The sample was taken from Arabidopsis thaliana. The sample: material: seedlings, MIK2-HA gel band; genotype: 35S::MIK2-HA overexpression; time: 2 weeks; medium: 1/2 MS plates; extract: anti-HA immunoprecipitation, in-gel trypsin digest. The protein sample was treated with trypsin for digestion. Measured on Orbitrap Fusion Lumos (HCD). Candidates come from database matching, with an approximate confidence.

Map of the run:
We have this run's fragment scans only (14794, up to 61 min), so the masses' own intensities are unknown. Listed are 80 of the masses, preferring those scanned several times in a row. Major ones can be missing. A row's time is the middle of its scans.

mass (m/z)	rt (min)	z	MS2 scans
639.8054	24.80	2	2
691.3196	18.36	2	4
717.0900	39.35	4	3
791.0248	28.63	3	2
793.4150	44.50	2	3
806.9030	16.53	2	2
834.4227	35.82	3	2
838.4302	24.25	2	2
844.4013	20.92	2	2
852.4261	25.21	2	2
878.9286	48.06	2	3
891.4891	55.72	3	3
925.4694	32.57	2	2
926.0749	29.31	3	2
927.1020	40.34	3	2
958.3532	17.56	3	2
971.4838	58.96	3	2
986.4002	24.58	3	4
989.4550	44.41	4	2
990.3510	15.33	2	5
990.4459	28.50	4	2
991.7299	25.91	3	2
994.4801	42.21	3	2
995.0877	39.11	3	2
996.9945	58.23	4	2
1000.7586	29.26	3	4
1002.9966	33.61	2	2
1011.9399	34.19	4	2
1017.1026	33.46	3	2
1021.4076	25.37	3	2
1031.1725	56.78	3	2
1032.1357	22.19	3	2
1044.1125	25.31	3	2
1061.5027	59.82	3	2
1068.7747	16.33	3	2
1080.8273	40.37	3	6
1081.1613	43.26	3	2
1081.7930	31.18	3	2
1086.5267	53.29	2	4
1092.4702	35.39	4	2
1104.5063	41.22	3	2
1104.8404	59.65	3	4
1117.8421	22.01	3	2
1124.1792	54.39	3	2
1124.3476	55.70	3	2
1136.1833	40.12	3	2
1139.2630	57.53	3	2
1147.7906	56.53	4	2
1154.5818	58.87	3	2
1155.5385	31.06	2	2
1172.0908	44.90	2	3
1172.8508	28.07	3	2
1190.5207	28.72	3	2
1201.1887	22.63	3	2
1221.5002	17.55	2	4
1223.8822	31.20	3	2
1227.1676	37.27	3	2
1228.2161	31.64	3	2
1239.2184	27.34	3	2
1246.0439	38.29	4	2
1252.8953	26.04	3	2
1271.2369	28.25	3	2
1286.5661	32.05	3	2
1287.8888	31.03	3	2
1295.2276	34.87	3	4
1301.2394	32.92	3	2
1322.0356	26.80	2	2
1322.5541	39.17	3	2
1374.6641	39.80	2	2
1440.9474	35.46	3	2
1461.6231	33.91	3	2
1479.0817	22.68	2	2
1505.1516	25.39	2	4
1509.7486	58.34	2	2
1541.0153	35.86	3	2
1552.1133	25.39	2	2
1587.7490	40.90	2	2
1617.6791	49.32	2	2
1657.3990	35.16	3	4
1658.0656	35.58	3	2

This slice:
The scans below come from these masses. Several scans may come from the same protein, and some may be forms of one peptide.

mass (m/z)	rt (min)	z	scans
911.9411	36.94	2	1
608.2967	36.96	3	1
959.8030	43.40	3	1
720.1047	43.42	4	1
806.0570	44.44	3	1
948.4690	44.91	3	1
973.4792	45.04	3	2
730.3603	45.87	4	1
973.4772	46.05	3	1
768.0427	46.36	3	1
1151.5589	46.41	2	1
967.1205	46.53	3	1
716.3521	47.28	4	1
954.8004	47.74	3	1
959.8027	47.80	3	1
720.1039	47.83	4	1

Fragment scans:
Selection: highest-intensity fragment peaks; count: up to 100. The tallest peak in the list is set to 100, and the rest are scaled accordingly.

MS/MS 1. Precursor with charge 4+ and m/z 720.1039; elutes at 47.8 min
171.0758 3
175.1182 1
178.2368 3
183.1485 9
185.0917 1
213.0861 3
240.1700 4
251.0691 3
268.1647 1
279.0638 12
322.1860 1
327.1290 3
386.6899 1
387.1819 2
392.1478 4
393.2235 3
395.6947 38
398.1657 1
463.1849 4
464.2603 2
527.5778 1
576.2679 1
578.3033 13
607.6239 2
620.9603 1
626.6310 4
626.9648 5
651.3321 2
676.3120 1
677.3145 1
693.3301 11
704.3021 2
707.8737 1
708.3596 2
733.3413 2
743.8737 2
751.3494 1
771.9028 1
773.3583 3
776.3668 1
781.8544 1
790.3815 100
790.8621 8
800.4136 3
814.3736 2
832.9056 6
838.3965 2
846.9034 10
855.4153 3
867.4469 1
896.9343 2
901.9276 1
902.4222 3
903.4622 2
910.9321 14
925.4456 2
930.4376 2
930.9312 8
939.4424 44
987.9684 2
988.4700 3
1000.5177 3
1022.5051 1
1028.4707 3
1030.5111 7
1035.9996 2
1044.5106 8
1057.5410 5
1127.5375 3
Labelled peaks:
790.3815  y7
939.4424  b17++
395.6947  y7++
910.9321  b16++
578.3033  y5
279.0638  b2
693.3301  y6
846.9034  b15++
930.9312  b17-NH3++
1044.5106  b19++
1057.5410  y10
626.9648  b17+++ isotope
392.1478  b3
463.1849  b4
626.6310  b17+++
988.4700  b18++ isotope
393.2235  y3
773.3583  y7-NH3
1000.5177  y9
1127.5375  b10
327.1290  int(PDN)
251.0691  a2
902.4222  b16-NH3++
1028.4707  b9
213.0861  int(PD)
464.2603  y4
387.1819  y7-NH3++
607.6239  b16+++
930.4376  b17-H2O++
987.9684  b18++
1035.9996  b19-NH3++
903.4622  y8
838.3965  b15-NH3++
814.3736  b7
733.3413  b13++
576.2679  b5
268.1647  int(GPI)
677.3145  b6
175.1182  y1
322.1860  y2
676.3120  b12++
398.1657  int(PDNA)
386.6899  y7-H2O++
781.8544  b14-NH3++
185.0917  int(PD-CO)
901.9276  b16-H2O++
Ranking: {"DM[+31.9898]LALTHVDVSHNNLQGPIPDNAAFR": "85%"}
Protein: MDIS1-interacting receptor like kinase 2 (MIK2, Q8VZG8)

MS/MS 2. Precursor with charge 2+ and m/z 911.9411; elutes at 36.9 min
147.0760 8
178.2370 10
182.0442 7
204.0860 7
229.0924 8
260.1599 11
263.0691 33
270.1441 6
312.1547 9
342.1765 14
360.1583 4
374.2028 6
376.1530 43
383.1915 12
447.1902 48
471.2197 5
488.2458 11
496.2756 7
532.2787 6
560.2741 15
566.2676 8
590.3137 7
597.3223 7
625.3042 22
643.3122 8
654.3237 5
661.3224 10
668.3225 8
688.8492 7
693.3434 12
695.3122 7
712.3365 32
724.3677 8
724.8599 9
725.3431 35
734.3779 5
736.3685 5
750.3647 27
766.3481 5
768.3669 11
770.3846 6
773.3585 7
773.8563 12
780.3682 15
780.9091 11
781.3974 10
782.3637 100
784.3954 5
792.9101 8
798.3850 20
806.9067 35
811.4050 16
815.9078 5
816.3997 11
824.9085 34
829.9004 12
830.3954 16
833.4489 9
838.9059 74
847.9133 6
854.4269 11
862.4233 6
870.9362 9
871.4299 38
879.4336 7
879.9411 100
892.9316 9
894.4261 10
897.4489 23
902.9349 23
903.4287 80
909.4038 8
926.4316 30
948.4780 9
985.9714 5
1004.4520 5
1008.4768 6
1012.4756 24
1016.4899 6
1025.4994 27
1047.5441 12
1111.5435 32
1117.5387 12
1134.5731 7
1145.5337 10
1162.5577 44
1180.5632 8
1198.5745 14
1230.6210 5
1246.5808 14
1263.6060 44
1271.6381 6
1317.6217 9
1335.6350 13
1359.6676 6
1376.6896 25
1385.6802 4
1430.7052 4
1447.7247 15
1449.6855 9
Labelled peaks:
879.9411  precursor-CH4SO++
782.3637  b14++
903.4287  precursor-NH3++
838.9059  b15++
447.1902  b4
1263.6060  y11
1162.5577  y10
376.1530  b3
725.3431  b13++
263.0691  b2
1111.5435  b10
712.3365  y6
926.4316  y8
1025.4994  y9
1376.6896  y12
1012.4756  b9
897.4489  b8
902.9349  precursor-H2O++
625.3042  y5
798.3850  b7
830.3954  b15-NH3++
811.4050  y7
560.2741  b5
780.3682  b7-H2O
1447.7247  y13
1246.5808  y11-NH3
1198.5745  b11
342.1765  int(NNL)
1335.6350  b12
1047.5441  b10-CH4SO
773.8563  b14-NH3++
829.9004  b15-H2O++
383.1915  b4-CH4SO
488.2458  y4
780.9091  y14++
260.1599  y2
854.4269  y15++
661.3224  b6
1145.5337  y10-NH3
312.1547  b3-CH4SO
948.4780  b9-CH4SO
1317.6217  b12-H2O
1449.6855  b13
833.4489  b8-CH4SO
668.3225  b12++
724.3677  y13++
229.0924  int(NN)
147.0760  y1
1180.5632  b11-H2O
643.3122  b6-H2O
909.4038  y8-NH3
879.4336  b8-H2O
773.3585  b14-H2O++
496.2756  b5-CH4SO
695.3122  y6-NH3
597.3223  b6-CH4SO
688.8492  y12++
1134.5731  b11-CH4SO
1359.6676  y12-NH3
1008.4768  y9-NH3
374.2028  y3
770.3846  a7
1271.6381  b12-CH4SO
532.2787  a5
734.3779  b7-CH4SO
471.2197  y4-NH3
1385.6802  b13-CH4SO
1430.7052  y13-NH3
Ranking: {"DM[+15.9949]LALTHVDVSHNNLQ": "99%"}
Protein: MDIS1-interacting receptor like kinase 2 (MIK2, Q8VZG8)

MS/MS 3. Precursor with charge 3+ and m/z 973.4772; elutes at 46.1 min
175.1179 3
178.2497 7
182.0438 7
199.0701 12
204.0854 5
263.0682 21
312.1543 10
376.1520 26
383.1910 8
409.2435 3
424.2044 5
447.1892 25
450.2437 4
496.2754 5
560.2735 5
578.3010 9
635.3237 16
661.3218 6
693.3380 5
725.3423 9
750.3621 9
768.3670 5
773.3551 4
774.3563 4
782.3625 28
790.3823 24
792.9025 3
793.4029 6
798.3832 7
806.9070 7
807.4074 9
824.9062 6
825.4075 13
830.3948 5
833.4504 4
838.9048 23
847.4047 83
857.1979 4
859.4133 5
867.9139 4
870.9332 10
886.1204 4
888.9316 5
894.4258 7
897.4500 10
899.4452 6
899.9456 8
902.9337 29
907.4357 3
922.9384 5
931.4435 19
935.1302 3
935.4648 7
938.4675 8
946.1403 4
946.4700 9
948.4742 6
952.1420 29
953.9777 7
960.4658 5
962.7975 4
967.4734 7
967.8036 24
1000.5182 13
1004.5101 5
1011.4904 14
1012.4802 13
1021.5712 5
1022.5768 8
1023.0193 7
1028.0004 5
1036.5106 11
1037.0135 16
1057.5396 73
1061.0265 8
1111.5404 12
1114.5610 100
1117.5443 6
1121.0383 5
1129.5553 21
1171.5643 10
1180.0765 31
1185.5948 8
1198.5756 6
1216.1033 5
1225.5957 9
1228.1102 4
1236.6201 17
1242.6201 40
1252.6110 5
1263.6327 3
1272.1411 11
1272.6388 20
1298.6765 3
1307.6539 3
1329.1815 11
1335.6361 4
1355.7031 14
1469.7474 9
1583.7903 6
Labelled peaks:
1114.5610  y10
847.4047  y7
1057.5396  y9
1242.6201  y11
1180.0765  y21++
952.1420  precursor-CH4SO+++
902.9337  b16++
782.3625  b14++
376.1520  b3
447.1892  b4
967.8036  precursor-NH3+++
838.9048  b15++
263.0682  b2
1129.5553  y20++
1272.6388  y23++ isotope
931.4435  b17++
1236.6201  y22++
1037.0135  b19++ isotope
1355.7031  y12
1011.4904  y18++
1012.4802  b9
199.0701  b2-CH4SO
1111.5404  b10
1272.1411  y23++
1036.5106  b19++
312.1543  b3-CH4SO
897.4500  b8
1171.5643  y21-NH3++
725.3423  b13++
1469.7474  y13
1225.5957  y11-NH3
578.3010  y5
1061.0265  y19++
383.1910  b4-CH4SO
798.3832  b7
967.4734  precursor-H2O+++
894.4258  b16-NH3++
953.9777  y17++
935.4648  y25+++ isotope
1583.7903  y14
661.3218  b6
1198.5756  b11
948.4742  b9-CH4SO
560.2735  b5
922.9384  b17-NH3++
496.2754  b5-CH4SO
1028.0004  b19-NH3++
1121.0383  y20-NH3++
424.2044  y7++
886.1204  y24+++
1335.6361  b12
773.3551  b14-H2O++
833.4504  b8-CH4SO
175.1179  y1
935.1302  y25+++
1263.6327  y23-NH3++
Ranking: {"DM[+15.9949]LALTHVDVSHNNLQGPIPD[+57.0215]NAAFR": "40%"}
Protein: MDIS1-interacting receptor like kinase 2 (MIK2, Q8VZG8), if the peptide is right

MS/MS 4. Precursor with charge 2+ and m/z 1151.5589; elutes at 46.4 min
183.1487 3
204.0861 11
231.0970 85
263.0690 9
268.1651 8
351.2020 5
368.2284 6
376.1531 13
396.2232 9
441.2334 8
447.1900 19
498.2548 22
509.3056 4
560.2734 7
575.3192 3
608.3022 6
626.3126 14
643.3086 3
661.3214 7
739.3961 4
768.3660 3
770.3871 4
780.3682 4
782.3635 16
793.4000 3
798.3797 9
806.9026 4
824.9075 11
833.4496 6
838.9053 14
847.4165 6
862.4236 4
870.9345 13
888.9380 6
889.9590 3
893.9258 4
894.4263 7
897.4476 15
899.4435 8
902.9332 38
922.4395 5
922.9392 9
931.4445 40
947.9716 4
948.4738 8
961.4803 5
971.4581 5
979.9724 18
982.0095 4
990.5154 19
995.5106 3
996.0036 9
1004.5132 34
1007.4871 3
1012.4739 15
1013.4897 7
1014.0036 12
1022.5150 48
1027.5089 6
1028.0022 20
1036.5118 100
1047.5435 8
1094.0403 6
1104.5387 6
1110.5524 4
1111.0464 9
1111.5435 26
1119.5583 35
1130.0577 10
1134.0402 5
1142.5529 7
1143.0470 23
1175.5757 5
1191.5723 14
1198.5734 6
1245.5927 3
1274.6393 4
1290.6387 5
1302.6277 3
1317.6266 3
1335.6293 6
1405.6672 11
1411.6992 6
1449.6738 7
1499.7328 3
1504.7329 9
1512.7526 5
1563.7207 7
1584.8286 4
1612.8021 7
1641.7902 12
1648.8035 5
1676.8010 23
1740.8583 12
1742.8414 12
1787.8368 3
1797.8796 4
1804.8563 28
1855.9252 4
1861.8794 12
Relative to scan 2, this peptide measures about 479.24 Da heavier. Shared peaks include that scan's b8, b9, b10, b11, b12, b13, b14++ and b15++. Shifted by that mass: that scan's y1 to 626.3126 (y6 here), y2 to 739.3961 (y7 here), y5 to 1104.5387 (y10 here), y6 to 1191.5723 (y11 here), y7 to 1290.6387 (y12 here).
Labelled peaks:
1036.5118  b19++
231.0970  y2
931.4445  b17++
902.9332  b16++
1119.5583  precursor-CH4SO++
1804.8563  b16
1111.5435  b10
1143.0470  precursor-NH3++
1676.8010  b15
498.2548  y5
1028.0022  b19-NH3++
447.1900  b4
979.9724  b18++
782.3635  b14++
1012.4739  b9
897.4476  b8
838.9053  b15++
626.3126  y6
1191.5723  y11
376.1531  b3
1861.8794  b17
1742.8414  y16
1740.8583  b16-CH4SO
1641.7902  y15
1405.6672  y13
1504.7329  y14
798.3797  b7
263.0690  b2
396.2232  int(LQGP)
922.9392  b17-NH3++
948.4738  b9-CH4SO
441.2334  y4
268.1651  int(GPI)
1047.5435  b10-CH4SO
1612.8021  b15-CH4SO
894.4263  b16-NH3++
1563.7207  b14
1449.6738  b13
661.3214  b6
560.2734  b5
1142.5529  precursor-H2O++
608.3022  y6-H2O
1335.6293  b12
1094.0403  y20++
833.4496  b8-CH4SO
1104.5387  y10
1027.5089  b19-H2O++
1198.5734  b11
922.4395  b17-H2O++
1290.6387  y12
1648.8035  a15
971.4581  b18-NH3++
780.3682  b7-H2O
1855.9252  y17
739.3961  y7
770.3871  a7
893.9258  b16-H2O++
1797.8796  b17-CH4SO
1317.6266  b12-H2O
1787.8368  b16-NH3
643.3086  b6-H2O
Ranking: {"DM[+15.9949]LALTHVDVSHNNLQGPIPD": "99%"}
Protein: MDIS1-interacting receptor like kinase 2 (MIK2, Q8VZG8)

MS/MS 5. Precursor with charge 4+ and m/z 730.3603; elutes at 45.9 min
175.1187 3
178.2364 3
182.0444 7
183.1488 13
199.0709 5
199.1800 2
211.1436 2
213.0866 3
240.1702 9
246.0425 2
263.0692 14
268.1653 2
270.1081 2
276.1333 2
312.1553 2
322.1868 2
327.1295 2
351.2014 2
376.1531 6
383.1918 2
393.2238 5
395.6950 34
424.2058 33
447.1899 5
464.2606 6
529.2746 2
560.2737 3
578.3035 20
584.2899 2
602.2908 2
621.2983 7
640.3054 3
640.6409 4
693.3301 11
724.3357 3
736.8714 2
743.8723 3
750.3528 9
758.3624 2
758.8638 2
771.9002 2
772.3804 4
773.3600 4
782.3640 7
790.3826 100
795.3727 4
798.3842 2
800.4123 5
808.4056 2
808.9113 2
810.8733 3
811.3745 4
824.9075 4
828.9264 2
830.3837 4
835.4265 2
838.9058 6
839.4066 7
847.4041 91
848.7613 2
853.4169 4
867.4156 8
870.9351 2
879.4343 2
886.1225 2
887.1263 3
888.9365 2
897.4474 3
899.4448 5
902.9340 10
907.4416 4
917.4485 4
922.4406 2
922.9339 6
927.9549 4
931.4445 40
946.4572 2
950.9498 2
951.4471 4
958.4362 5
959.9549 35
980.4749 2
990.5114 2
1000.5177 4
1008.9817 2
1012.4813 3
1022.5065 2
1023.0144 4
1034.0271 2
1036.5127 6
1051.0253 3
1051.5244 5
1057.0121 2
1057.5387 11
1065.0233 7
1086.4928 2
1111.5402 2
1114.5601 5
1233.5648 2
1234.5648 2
Labelled peaks:
790.3826  y7
931.4445  b16++
959.9549  b17++
395.6950  y7++
578.3035  y5
263.0692  b2
183.1488  int(PI-CO)
1057.5387  y10
693.3301  y6
867.4156  b15++
1065.0233  b19++
621.2983  b16+++
376.1531  b3
922.9339  b16-NH3++
464.2606  y4
447.1899  b4
393.2238  y3
199.0709  b2-CH4SO
951.4471  b17-NH3++
1000.5177  y9
811.3745  b14++ isotope
640.6409  b17+++ isotope
773.3600  y7-NH3
810.8733  b14++
1012.4813  b9
897.4474  b8
175.1187  y1
213.0866  int(PD)
640.3054  b17+++
560.2737  b5
383.1918  b4-CH4SO
886.1225  y24+++
1111.5402  b10
268.1653  int(GPI)
798.3842  b7
312.1553  b3-CH4SO
879.4343  b8-H2O
950.9498  b17-H2O++
922.4406  b16-H2O++
327.1295  int(PDN)
211.1436  int(PI)
529.2746  y10++
322.1868  y2
Ranking: {"DM[+15.9949]LALTHVDVSH[+57.0215]NNLQGPIPDNAAFR": "40%", "DM[+15.9949]LALTHVDVSHNNLQGPIPD[+57.0215]NAAFR": "25%"}
The site of the modification is ambiguous.
Protein: MDIS1-interacting receptor like kinase 2 (MIK2, Q8VZG8), if the peptide is right

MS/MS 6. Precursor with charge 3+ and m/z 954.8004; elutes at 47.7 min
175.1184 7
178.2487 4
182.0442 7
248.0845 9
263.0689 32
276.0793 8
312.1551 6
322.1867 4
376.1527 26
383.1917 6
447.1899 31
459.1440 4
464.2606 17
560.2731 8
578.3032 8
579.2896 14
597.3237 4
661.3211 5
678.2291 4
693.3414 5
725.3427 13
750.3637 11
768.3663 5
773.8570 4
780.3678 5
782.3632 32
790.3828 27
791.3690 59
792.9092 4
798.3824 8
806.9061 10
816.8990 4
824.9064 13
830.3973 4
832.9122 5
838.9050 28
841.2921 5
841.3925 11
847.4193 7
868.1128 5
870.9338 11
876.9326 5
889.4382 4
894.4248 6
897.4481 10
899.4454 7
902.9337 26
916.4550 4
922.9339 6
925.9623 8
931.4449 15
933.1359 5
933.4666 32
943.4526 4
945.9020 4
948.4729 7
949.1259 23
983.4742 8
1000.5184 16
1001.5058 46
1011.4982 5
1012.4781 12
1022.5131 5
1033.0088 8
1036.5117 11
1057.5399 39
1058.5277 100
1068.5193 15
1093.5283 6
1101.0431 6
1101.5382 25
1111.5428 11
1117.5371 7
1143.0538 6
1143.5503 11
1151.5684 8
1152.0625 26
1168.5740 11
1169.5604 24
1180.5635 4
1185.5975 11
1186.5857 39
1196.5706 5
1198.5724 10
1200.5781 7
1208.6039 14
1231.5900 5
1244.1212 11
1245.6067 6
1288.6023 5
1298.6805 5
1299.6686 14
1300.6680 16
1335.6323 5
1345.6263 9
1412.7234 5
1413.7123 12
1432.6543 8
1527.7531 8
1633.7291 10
Compared with scan 4, this peptide measures about 560.28 Da heavier. Recurring here: that scan's b10, b11, b12, b14++, b15++, b16++, b17++ and b19++. Shifted by that mass: that scan's y2 to 791.3690 (y7 here), y4 to 1001.5058 (y9 here), y5 to 1058.5277 (y10 here), y6 to 1186.5857 (y11 here), y7 to 1299.6686 (y12 here).
Labelled peaks:
1058.5277  y10
791.3690  y7
1001.5058  y9
1186.5857  y11
263.0689  b2
782.3632  b14++
933.4666  precursor-CH4SO+++
447.1899  b4
838.9050  b15++
902.9337  b16++
1152.0625  y21++
376.1527  b3
1101.5382  y20++
1169.5604  y11-NH3
949.1259  precursor-NH3+++
464.2606  y4
1300.6680  y24++
931.4449  b17++
579.2896  y5
1208.6039  y22++
1299.6686  y12
725.3427  b13++
1413.7123  y13
1012.4781  b9
1168.5740  y11-H2O
1111.5428  b10
1143.5503  y21-NH3++
1036.5117  b19++
1244.1212  y23++
897.4481  b8
1198.5724  b11
1033.0088  y19++
1432.6543  b13-NH3
798.3824  b7
560.2731  b5
983.4742  y18++
1527.7531  y14
925.9623  y17++
948.4729  b9-CH4SO
175.1184  y1
1093.5283  b10-H2O
894.4248  b16-NH3++
383.1917  b4-CH4SO
312.1551  b3-CH4SO
1143.0538  y21-H2O++
922.9339  b17-NH3++
832.9122  y15++
661.3211  b6
780.3678  b7-H2O
1335.6323  b12
1180.5635  b11-H2O
830.3973  b15-NH3++
773.8570  b14-NH3++
322.1867  y2
916.4550  y25+++
597.3237  b6-CH4SO
Ranking: {"DM[+15.9949]LALTHVDVSHNNLQGPIPDN[+0.9840]AAFR": "95%"}
Protein: MDIS1-interacting receptor like kinase 2 (MIK2, Q8VZG8)

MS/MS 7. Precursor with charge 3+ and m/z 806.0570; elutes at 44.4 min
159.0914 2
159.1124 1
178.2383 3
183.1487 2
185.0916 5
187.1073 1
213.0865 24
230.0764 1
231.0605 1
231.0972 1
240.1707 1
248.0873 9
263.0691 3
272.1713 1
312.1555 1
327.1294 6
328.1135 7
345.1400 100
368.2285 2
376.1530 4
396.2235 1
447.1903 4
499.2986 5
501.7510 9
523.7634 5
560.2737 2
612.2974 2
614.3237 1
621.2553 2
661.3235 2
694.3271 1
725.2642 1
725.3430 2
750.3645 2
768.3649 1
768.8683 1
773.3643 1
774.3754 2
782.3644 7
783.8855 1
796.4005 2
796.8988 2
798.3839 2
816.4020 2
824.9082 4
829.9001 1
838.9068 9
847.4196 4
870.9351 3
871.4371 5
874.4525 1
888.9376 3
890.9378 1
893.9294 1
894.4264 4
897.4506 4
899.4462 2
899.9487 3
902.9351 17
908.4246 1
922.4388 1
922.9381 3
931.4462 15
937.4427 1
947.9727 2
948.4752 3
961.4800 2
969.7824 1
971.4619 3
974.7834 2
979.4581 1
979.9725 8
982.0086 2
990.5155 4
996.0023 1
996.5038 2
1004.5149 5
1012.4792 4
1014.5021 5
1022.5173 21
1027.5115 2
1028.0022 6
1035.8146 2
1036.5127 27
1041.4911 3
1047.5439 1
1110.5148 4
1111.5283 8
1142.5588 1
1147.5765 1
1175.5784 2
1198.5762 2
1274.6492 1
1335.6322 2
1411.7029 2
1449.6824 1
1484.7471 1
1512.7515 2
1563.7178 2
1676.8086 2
Relative to scan 4, this peptide measures about 114.05 Da heavier. Recurring here: that scan's b14, b14++, b15, b15++, b16++, b17++, b18++ and b19++. Shifted by that mass: that scan's y2 to 345.1400 (y3 here), y5 to 612.2974 (y6 here).
Labelled peaks:
345.1400  y3
1036.5127  b19++
213.0865  int(PD)
902.9351  b16++
931.4462  b17++
838.9068  b15++
248.0873  y2
979.9725  b18++
328.1135  y3-NH3
782.3644  b14++
1028.0022  b19-NH3++
327.1294  y3-H2O
185.0916  int(PD-CO)
1012.4792  b9
894.4264  b16-NH3++
447.1903  b4
897.4506  b8
376.1530  b3
922.9381  b17-NH3++
948.4752  b9-CH4SO
263.0691  b2
971.4619  b18-NH3++
1676.8086  b15
1335.6322  b12
612.2974  y6
725.3430  b13++
1027.5115  b19-H2O++
560.2737  b5
1563.7178  b14
798.3839  b7
1198.5762  b11
661.3235  b6
893.9294  b16-H2O++
396.2235  int(LQGP)
922.4388  b17-H2O++
1449.6824  b13
694.3271  y13-NH3++
230.0764  y2-H2O
159.1124  int(VS-CO)
829.9001  b15-H2O++
1047.5439  b10-CH4SO
187.1073  int(VS)
1142.5588  b21++
312.1555  b3-CH4SO
773.3643  b14-H2O++
231.0605  y2-NH3
Ranking: {"DM[+15.9949]LALTHVDVSHNNLQGPIPDN": "99%"}
Protein: MDIS1-interacting receptor like kinase 2 (MIK2, Q8VZG8)

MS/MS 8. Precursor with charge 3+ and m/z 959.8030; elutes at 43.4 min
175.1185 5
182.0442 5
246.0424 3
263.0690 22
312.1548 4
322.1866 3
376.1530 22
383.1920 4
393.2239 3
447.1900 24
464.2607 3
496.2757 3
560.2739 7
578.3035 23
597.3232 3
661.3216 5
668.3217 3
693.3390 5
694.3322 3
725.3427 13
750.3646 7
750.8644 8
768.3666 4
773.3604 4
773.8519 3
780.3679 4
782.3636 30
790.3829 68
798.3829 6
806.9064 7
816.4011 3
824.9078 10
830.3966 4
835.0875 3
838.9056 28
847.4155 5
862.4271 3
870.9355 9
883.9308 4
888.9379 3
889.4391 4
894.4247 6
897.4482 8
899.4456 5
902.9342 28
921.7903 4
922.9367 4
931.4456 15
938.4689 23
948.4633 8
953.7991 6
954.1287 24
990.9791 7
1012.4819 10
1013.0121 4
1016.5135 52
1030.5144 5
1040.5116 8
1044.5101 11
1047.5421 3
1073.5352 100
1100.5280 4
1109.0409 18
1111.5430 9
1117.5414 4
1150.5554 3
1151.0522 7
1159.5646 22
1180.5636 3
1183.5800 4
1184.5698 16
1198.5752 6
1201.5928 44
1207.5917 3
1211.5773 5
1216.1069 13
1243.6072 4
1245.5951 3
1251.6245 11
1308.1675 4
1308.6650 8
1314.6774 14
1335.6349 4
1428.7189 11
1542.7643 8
Compared with scan 6, this peptide measures about 15.01 Da heavier. Recurring here: that scan's b13++, b14++, b15++, b16++, b17++, y1, y2 and y4. Shifted by that mass: that scan's y9 to 1016.5135, y10 to 1073.5352, y11 to 1201.5928, y12 to 1314.6774, y13 to 1428.7189.
Labelled peaks:
1073.5352  y10
790.3829  y7
1016.5135  y9
1201.5928  y11
782.3636  b14++
838.9056  b15++
902.9342  b16++
447.1900  b4
954.1287  precursor-NH3+++
578.3035  y5
938.4689  precursor-CH4SO+++
263.0690  b2
376.1530  b3
1159.5646  y21++
1109.0409  y20++
1184.5698  y11-NH3
931.4456  b17++
1314.6774  y12
1216.1069  y22++
725.3427  b13++
1044.5101  b19++
1251.6245  y23++
1428.7189  y13
1012.4819  b9
1111.5430  b10
1308.6650  y24++ isotope
897.4482  b8
1040.5116  y19++
1542.7643  y14
1151.0522  y21-NH3++
990.9791  y18++
560.2739  b5
798.3829  b7
894.4247  b16-NH3++
953.7991  precursor-H2O+++
1198.5752  b11
175.1185  y1
661.3216  b6
883.9308  y16++
1335.6349  b12
780.3679  b7-H2O
830.3966  b15-NH3++
312.1548  b3-CH4SO
1308.1675  y24++
773.3604  y7-NH3
1183.5800  y11-H2O
383.1920  b4-CH4SO
1100.5280  y20-NH3++
922.9367  b17-NH3++
597.3232  b6-CH4SO
1180.5636  b11-H2O
393.2239  y3
773.8519  b14-NH3++
1047.5421  b10-CH4SO
496.2757  b5-CH4SO
1150.5554  b21++
322.1866  y2
464.2607  y4
668.3217  b12++
Ranking: {"DM[+15.9949]LALTHVDVSHNNLQGP[+15.9949]IPDNAAFR": "75%"}
Protein: MDIS1-interacting receptor like kinase 2 (MIK2, Q8VZG8), if the peptide is right

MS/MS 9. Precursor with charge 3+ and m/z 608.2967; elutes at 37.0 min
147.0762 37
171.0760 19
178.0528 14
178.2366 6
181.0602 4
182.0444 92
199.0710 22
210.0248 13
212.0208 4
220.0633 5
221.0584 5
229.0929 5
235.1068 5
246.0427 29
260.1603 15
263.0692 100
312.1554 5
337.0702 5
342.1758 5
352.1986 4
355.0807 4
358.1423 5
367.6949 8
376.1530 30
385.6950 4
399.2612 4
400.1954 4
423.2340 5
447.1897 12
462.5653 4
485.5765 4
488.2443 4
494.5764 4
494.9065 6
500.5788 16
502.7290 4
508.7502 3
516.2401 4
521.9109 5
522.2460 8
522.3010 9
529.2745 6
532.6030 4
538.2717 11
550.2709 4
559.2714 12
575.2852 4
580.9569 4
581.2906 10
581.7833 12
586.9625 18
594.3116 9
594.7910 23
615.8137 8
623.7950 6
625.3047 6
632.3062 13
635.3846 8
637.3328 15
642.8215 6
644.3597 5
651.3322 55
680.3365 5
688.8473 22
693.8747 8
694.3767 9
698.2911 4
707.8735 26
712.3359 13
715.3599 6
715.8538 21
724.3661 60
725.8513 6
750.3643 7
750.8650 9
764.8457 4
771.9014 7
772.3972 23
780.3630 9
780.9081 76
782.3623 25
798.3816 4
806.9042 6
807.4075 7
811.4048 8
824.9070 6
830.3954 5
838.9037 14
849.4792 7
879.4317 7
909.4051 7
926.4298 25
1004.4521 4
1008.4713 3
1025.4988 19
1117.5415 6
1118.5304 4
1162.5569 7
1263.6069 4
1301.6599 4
The same neutral mass as scan 2, at another charge and at about the same time. The peaks in common include that scan's y7, y8, y9, y10, y11, y12++, y13++ and y14++.
Labelled peaks:
263.0692  b2
780.9081  y14++
724.3661  y13++
147.0762  y1
376.1530  b3
926.4298  y8
782.3623  b14++
772.3972  y14-NH3++
199.0710  b2-CH4SO
688.8473  y12++
715.8538  y13-NH3++
1025.4988  y9
586.9625  precursor-CH4SO+++
260.1603  y2
838.9037  b15++
632.3062  y11++
712.3359  y6
581.7833  y10++
447.1897  b4
780.3630  b7-H2O
811.4048  y7
1162.5569  y10
879.4317  b8-H2O
771.9014  y14-H2O++
909.4051  y8-NH3
715.3599  y13-H2O++
623.7950  y11-NH3++
625.3047  y5
312.1554  b3-CH4SO
423.2340  int(ALTH)
229.0929  int(NN)
342.1758  int(NNL)
358.1423  b3-H2O
680.3365  y12-NH3++
830.3954  b15-NH3++
798.3816  b7
399.2612  int(LALT)
488.2443  y4
352.1986  int(LTH)
1263.6069  y11
1008.4713  y9-NH3
Ranking: {"DM[+15.9949]LALTHVDVSHNNLQ": "99%"}
Protein: MDIS1-interacting receptor like kinase 2 (MIK2, Q8VZG8)

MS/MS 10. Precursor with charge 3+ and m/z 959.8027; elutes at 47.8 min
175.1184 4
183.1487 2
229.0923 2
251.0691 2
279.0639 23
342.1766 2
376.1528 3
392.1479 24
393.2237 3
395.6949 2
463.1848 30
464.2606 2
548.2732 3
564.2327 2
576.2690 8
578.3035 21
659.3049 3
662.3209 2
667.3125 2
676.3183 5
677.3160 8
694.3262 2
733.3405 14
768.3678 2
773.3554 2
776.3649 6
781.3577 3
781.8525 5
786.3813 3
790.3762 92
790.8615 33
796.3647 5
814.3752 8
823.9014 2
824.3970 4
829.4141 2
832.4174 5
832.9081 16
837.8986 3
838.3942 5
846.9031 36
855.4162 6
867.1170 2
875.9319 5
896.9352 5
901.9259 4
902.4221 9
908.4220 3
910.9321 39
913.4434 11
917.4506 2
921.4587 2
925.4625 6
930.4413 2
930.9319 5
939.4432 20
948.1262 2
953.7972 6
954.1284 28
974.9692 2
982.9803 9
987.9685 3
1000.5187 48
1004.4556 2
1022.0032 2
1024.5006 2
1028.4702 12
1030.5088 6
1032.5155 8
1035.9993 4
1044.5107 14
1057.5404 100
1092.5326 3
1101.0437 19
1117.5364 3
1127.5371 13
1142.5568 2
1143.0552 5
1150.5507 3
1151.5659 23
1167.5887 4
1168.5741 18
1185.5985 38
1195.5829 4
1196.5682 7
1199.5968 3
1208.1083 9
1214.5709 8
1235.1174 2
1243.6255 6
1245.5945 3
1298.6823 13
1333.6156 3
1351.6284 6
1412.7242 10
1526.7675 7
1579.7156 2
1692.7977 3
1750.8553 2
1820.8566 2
Same neutral mass as scan 1, at another charge and at about the same time. Shared peaks include that scan's y1, y3, y4, y5, y7, y7++, y9 and y10.
Labelled peaks:
1057.5404  y10
790.3762  y7
1000.5187  y9
910.9321  b16++
1185.5985  y11
846.9031  b15++
463.1848  b4
954.1284  precursor-NH3+++
392.1479  b3
1151.5659  y21++
279.0639  b2
578.3035  y5
939.4432  b17++
1101.0437  y20++
1168.5741  y11-NH3
1044.5107  b19++
733.3405  b13++
1298.6823  y12
1127.5371  b10
1028.4702  b9
913.4434  b8
1412.7242  y13
982.9803  y18++
902.4221  b16-NH3++
1208.1083  y22++
1032.5155  y19++
1214.5709  b11
814.3752  b7
677.3160  b6
576.2690  b5
1196.5682  b11-H2O
1526.7675  y14
953.7972  precursor-H2O+++
1351.6284  b12
1243.6255  y23++
925.4625  y17++
930.9319  b17-NH3++
838.3942  b15-NH3++
1143.0552  y21-NH3++
676.3183  b12++
875.9319  y16++
781.8525  b14-NH3++
796.3647  b7-H2O
832.4174  y15++
824.3970  y15-NH3++ isotope
175.1184  y1
1035.9993  b19-NH3++
1167.5887  y11-H2O
901.9259  b16-H2O++
1092.5326  y20-NH3++
1692.7977  b15
837.8986  b15-H2O++
659.3049  b6-H2O
1199.5968  y22-NH3++
1150.5507  b21++
987.9685  b18++
786.3813  a7
781.3577  b14-H2O++
1333.6156  b12-H2O
548.2732  a5
393.2237  y3
773.3554  y7-NH3
823.9014  y15-NH3++
921.4587  y25+++
342.1766  int(NNL)
395.6949  y7++
1579.7156  b14
930.4413  b17-H2O++
1142.5568  y21-H2O++
667.3125  b12-H2O++
464.2606  y4
229.0923  int(NN)
867.1170  y24+++
1235.1174  y23-NH3++
251.0691  a2
1750.8553  y16
1820.8566  b16
Ranking: {"DM[+31.9898]LALTHVDVSHNNLQGPIPDNAAFR": "85%"}
Protein: MDIS1-interacting receptor like kinase 2 (MIK2, Q8VZG8)

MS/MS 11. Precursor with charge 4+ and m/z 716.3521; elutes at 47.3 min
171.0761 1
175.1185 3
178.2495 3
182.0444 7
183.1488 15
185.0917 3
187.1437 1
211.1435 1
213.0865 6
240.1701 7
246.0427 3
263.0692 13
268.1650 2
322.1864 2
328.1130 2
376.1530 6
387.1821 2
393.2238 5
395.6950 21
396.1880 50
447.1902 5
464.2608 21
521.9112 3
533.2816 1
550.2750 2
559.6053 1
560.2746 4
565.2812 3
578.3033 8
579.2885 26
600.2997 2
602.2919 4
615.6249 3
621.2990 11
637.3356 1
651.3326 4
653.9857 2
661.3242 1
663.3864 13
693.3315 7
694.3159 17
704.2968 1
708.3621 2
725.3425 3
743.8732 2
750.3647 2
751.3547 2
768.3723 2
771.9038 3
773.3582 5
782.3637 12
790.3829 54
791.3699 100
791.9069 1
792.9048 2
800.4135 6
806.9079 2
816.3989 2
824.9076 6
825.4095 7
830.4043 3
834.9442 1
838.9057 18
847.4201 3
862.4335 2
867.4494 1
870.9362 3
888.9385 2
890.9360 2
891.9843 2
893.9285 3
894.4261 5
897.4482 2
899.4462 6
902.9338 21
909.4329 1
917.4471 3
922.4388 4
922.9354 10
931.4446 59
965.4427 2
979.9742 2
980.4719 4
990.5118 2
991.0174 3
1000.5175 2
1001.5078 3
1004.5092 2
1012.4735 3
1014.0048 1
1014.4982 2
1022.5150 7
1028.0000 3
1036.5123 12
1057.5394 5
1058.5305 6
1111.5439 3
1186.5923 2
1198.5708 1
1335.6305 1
Same neutral mass as scan 6, in a different charge state and at about the same time. Recurring here: scan 6's y1, y2, y4, y5, y7, y9, y10 and y11.
Labelled peaks:
791.3699  y7
931.4446  b17++
396.1880  y7++
579.2885  y5
464.2608  y4
902.9338  b16++
838.9057  b15++
694.3159  y6
183.1488  int(PI-CO)
263.0692  b2
1036.5123  b19++
782.3637  b14++
621.2990  b17+++
922.9354  b17-NH3++
213.0865  int(PD)
376.1530  b3
1058.5305  y10
773.3582  y7-H2O
447.1902  b4
894.4261  b16-NH3++
393.2238  y3
602.2919  b16+++
560.2746  b5
922.4388  b17-H2O++
1012.4735  b9
1028.0000  b19-NH3++
893.9285  b16-H2O++
725.3425  b13++
1001.5078  y9
185.0917  int(PD-CO)
175.1185  y1
917.4471  y17-NH3++
1111.5439  b10
521.9112  b14+++
268.1650  int(GPI)
897.4482  b8
387.1821  y7-H2O++
328.1130  int(PDN[+0.9840])
768.3723  y21+++
322.1864  y2
1186.5923  y11
979.9742  b18++
211.1435  int(PI)
867.4494  y24+++
1335.6305  b12
1198.5708  b11
559.6053  b15+++
661.3242  b6
Ranking: {"DM[+15.9949]LALTHVDVSHNNLQGPIPDN[+0.9840]AAFR": "95%"}
Protein: MDIS1-interacting receptor like kinase 2 (MIK2, Q8VZG8)

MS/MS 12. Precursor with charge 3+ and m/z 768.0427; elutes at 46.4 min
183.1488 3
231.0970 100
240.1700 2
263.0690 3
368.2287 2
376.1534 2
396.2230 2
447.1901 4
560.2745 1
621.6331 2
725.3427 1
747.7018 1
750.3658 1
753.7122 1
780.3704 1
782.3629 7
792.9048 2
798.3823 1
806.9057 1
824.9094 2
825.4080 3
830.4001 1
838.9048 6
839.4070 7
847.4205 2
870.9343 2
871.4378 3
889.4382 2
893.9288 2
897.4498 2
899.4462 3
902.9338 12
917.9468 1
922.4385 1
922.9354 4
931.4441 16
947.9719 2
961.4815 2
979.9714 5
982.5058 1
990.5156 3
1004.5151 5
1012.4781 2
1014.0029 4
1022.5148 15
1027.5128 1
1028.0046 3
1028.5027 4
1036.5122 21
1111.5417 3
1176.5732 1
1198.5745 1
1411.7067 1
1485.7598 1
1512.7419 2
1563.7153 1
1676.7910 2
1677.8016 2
The same neutral mass as scan 4, in a different charge state and at about the same time. Shared peaks include that scan's b14++, b15, b15++, b16++, b17++, b18++, b19++ and y2.
Labelled peaks:
231.0970  y2
1036.5122  b19++
931.4441  b17++
902.9338  b16++
839.4070  b15++ isotope
782.3629  b14++
838.9048  b15++
979.9714  b18++
1028.5027  b19-NH3++ isotope
447.1901  b4
922.9354  b17-NH3++
1111.5417  b10
263.0690  b2
1028.0046  b19-NH3++
376.1534  b3
1012.4781  b9
1677.8016  b15 isotope
893.9288  b16-H2O++
1676.7910  b15
897.4498  b8
396.2230  int(LQGP)
922.4385  b17-H2O++
1027.5128  b19-H2O++
798.3823  b7
560.2745  b5
725.3427  b13++
1563.7153  b14
780.3704  b7-H2O
1198.5745  b11
Ranking: {"DM[+15.9949]LALTHVDVSHNNLQGPIPD": "99%"}
Protein: MDIS1-interacting receptor like kinase 2 (MIK2, Q8VZG8)

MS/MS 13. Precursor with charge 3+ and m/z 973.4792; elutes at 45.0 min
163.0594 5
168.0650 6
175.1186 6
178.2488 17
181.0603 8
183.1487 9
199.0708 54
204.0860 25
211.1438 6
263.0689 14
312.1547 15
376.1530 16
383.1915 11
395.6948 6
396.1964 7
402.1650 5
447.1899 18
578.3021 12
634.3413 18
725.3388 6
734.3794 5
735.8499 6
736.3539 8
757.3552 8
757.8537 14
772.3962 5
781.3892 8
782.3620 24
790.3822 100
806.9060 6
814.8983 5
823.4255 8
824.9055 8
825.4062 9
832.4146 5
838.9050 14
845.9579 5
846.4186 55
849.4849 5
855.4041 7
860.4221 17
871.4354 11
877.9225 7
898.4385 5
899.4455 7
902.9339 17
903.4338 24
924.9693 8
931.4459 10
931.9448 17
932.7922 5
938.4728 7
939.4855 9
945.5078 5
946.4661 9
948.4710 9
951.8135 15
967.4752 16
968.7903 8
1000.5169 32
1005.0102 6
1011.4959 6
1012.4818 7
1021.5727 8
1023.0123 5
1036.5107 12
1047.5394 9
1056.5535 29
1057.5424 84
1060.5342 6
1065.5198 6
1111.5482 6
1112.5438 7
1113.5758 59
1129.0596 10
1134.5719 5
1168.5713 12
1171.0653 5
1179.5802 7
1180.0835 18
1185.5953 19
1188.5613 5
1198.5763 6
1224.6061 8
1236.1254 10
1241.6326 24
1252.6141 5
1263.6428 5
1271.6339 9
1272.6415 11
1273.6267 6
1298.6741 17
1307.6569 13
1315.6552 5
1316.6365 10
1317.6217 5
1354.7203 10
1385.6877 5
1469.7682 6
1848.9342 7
Labelled peaks: -
Ranking: no confident match

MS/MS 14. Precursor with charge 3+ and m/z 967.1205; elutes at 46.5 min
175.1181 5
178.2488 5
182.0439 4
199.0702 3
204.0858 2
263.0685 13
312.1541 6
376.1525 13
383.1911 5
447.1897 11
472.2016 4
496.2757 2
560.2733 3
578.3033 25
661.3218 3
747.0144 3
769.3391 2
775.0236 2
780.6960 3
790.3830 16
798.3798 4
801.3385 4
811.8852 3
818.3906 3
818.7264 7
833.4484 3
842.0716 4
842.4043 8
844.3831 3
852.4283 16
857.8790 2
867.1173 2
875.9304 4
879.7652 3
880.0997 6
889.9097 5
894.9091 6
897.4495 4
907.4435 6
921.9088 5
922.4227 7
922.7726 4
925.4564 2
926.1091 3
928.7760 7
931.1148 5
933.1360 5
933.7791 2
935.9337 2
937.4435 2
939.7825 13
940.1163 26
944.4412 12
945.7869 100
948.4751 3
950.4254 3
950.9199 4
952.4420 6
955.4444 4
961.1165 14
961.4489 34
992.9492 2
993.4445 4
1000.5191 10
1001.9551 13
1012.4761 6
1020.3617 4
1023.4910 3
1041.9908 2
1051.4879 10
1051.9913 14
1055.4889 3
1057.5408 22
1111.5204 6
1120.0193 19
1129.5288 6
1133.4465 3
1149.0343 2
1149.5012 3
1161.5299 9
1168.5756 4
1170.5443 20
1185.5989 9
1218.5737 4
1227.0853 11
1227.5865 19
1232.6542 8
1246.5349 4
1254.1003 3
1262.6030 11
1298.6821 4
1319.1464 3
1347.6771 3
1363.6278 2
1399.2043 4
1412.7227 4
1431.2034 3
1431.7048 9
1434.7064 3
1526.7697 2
Labelled peaks: -
Ranking: unknown

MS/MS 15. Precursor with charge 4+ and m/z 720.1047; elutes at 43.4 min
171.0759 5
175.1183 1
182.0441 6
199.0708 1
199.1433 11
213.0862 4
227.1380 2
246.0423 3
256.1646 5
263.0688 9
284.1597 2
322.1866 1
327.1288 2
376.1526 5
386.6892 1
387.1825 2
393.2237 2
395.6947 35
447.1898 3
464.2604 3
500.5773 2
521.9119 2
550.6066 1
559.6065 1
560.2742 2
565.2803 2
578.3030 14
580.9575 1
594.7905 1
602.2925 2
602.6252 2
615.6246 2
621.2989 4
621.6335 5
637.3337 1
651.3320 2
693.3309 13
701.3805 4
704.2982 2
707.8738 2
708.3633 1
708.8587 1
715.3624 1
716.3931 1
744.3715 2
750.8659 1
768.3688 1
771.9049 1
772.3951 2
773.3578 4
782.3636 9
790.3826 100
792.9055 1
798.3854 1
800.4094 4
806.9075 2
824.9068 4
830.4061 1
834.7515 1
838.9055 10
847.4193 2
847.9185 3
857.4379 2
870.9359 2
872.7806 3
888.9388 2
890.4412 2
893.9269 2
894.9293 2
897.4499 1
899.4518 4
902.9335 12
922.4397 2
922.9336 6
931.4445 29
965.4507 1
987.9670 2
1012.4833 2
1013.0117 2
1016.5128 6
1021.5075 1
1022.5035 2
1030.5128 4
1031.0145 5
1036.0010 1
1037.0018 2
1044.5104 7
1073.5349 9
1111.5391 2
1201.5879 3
Compared with scan 6, the neutral mass is about 15.01 Da heavier. Shared peaks include that scan's b10, b14++, b15++, b16++, b17++, y1, y2 and y4. Shifted by that mass: scan 6's y9 to 1016.5128, y10 to 1073.5349, y11 to 1201.5879.
Labelled peaks:
790.3826  y7
395.6947  y7++
931.4445  b17++
578.3030  y5
693.3309  y6
902.9335  b16++
199.1433  int(P[+15.9949]I-CO)
838.9055  b15++
1073.5349  y10
263.0688  b2
782.3636  b14++
1044.5104  b19++
1016.5128  y9
922.9336  b17-NH3++
171.0759  int(GP[+15.9949])
621.6335  b17+++ isotope
376.1526  b3
621.2989  b17+++
213.0862  int(PD)
773.3578  y7-NH3
447.1898  b4
1201.5879  y11
464.2604  y4
521.9119  b14+++
327.1288  int(PDN)
1012.4833  b9
602.6252  b16+++ isotope
393.2237  y3
1111.5391  b10
893.9269  b16-H2O++
987.9670  b18++
387.1825  y7-NH3++
602.2925  b16+++
560.2742  b5
922.4397  b17-H2O++
284.1597  int(GP[+15.9949]I)
227.1380  int(P[+15.9949]I)
798.3854  b7
834.7515  y23+++
199.0708  b2-CH4SO
175.1183  y1
897.4499  b8
386.6892  y7-H2O++
322.1866  y2
1036.0010  b19-NH3++
559.6065  b15+++
Ranking: {"DM[+15.9949]LALTHVDVSHNNLQGP[+15.9949]IPDNAAFR": "90%"}
Protein: MDIS1-interacting receptor like kinase 2 (MIK2, Q8VZG8)

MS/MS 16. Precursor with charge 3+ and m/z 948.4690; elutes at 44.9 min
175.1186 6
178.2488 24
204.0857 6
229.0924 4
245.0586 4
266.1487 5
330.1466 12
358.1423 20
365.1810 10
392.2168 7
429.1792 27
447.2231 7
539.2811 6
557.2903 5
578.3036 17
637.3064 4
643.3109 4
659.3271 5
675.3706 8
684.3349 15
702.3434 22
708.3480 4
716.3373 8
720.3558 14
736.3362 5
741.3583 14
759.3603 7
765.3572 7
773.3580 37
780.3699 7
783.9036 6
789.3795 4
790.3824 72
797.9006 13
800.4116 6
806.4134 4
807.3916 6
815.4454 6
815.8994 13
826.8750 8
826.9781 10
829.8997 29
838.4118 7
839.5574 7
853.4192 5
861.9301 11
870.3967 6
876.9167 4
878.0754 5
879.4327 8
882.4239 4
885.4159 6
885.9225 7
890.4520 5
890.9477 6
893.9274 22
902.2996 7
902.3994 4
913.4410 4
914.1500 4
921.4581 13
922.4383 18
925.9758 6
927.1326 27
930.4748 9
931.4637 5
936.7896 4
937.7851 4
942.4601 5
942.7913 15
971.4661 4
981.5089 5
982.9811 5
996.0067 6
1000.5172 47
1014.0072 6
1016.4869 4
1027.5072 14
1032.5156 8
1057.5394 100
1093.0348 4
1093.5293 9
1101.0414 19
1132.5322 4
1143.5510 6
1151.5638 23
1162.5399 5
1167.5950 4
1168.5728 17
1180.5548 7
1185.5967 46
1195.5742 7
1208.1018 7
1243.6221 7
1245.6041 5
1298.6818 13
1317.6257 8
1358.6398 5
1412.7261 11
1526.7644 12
Relative to scan 15, the neutral mass is about 34.00 Da lighter. Shared peaks include scan 15's y1, y5 and y7. Moved by the same mass, divided by the ion's charge: scan 15's b19++ to 1027.5072.
Labelled peaks:
1057.5394  y10
790.3824  y7
1000.5172  y9
1185.5967  y11
773.3580  b14++
829.8997  b15++
927.1326  precursor-CH4SO+++
429.1792  b4
1151.5638  y21++
893.9274  b16++
358.1423  b3
1101.0414  y20++
922.4383  b17++
1168.5728  y11-NH3
578.3036  y5
942.7913  precursor-NH3+++
1027.5072  b19++
1298.6818  y12
1526.7644  y14
330.1466  a3
1412.7261  y13
365.1810  b4-CH4SO
1093.5293  b10
1317.6257  b12
716.3373  b13++
879.4327  b8
1032.5156  y19++
1180.5548  b11
1208.1018  y22++
1243.6221  y23++
885.9225  b16-NH3++ isotope
780.3699  b7
885.4159  b16-NH3++
175.1186  y1
982.9811  y18++
942.4601  precursor-H2O+++
229.0924  int(NN)
643.3109  b6
1167.5950  y11-H2O
245.0586  b2
913.4410  b17-H2O++
Ranking: {"D[-18.0106]M[+15.9949]LALTHVDVSHNNLQGPIPDNAAFR": "90%"}
Protein: MDIS1-interacting receptor like kinase 2 (MIK2, Q8VZG8)

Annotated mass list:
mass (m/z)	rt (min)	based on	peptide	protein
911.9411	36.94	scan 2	DM[+15.9949]LALTHVDVSHNNLQ	MIK2
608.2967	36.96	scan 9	DM[+15.9949]LALTHVDVSHNNLQ	MIK2
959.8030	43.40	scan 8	DM[+15.9949]LALTHVDVSHNNLQGP[+15.9949]IPDNAAFR (uncertain)	MIK2, if the peptide is right
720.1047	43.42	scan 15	DM[+15.9949]LALTHVDVSHNNLQGP[+15.9949]IPDNAAFR	MIK2
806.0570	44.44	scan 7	DM[+15.9949]LALTHVDVSHNNLQGPIPDN	MIK2
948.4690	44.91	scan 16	D[-18.0106]M[+15.9949]LALTHVDVSHNNLQGPIPDNAAFR	MIK2
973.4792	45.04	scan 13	no label	-
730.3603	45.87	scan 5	DM[+15.9949]LALTHVDVSH[+57.0215]NNLQGPIPDNAAFR (only a guess)	MIK2, if the peptide is right
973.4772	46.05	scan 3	DM[+15.9949]LALTHVDVSHNNLQGPIPD[+57.0215]NAAFR (only a guess)	MIK2, if the peptide is right
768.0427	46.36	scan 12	DM[+15.9949]LALTHVDVSHNNLQGPIPD	MIK2
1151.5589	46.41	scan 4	DM[+15.9949]LALTHVDVSHNNLQGPIPD	MIK2
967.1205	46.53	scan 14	no label	-
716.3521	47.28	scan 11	DM[+15.9949]LALTHVDVSHNNLQGPIPDN[+0.9840]AAFR	MIK2
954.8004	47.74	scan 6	DM[+15.9949]LALTHVDVSHNNLQGPIPDN[+0.9840]AAFR	MIK2
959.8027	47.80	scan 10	DM[+31.9898]LALTHVDVSHNNLQGPIPDNAAFR	MIK2
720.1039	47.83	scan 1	DM[+31.9898]LALTHVDVSHNNLQGPIPDNAAFR	MIK2

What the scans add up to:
- Scans 1, 2, 4, 6, 7, 9, 10, 11, 12, 15 and 16: 4 peptides of MDIS1-interacting receptor like kinase 2 (MIK2, Q8VZG8). These scans cover residues 644-669 of its 1045 residues. Scans 3, 5 and 8 may belong here too.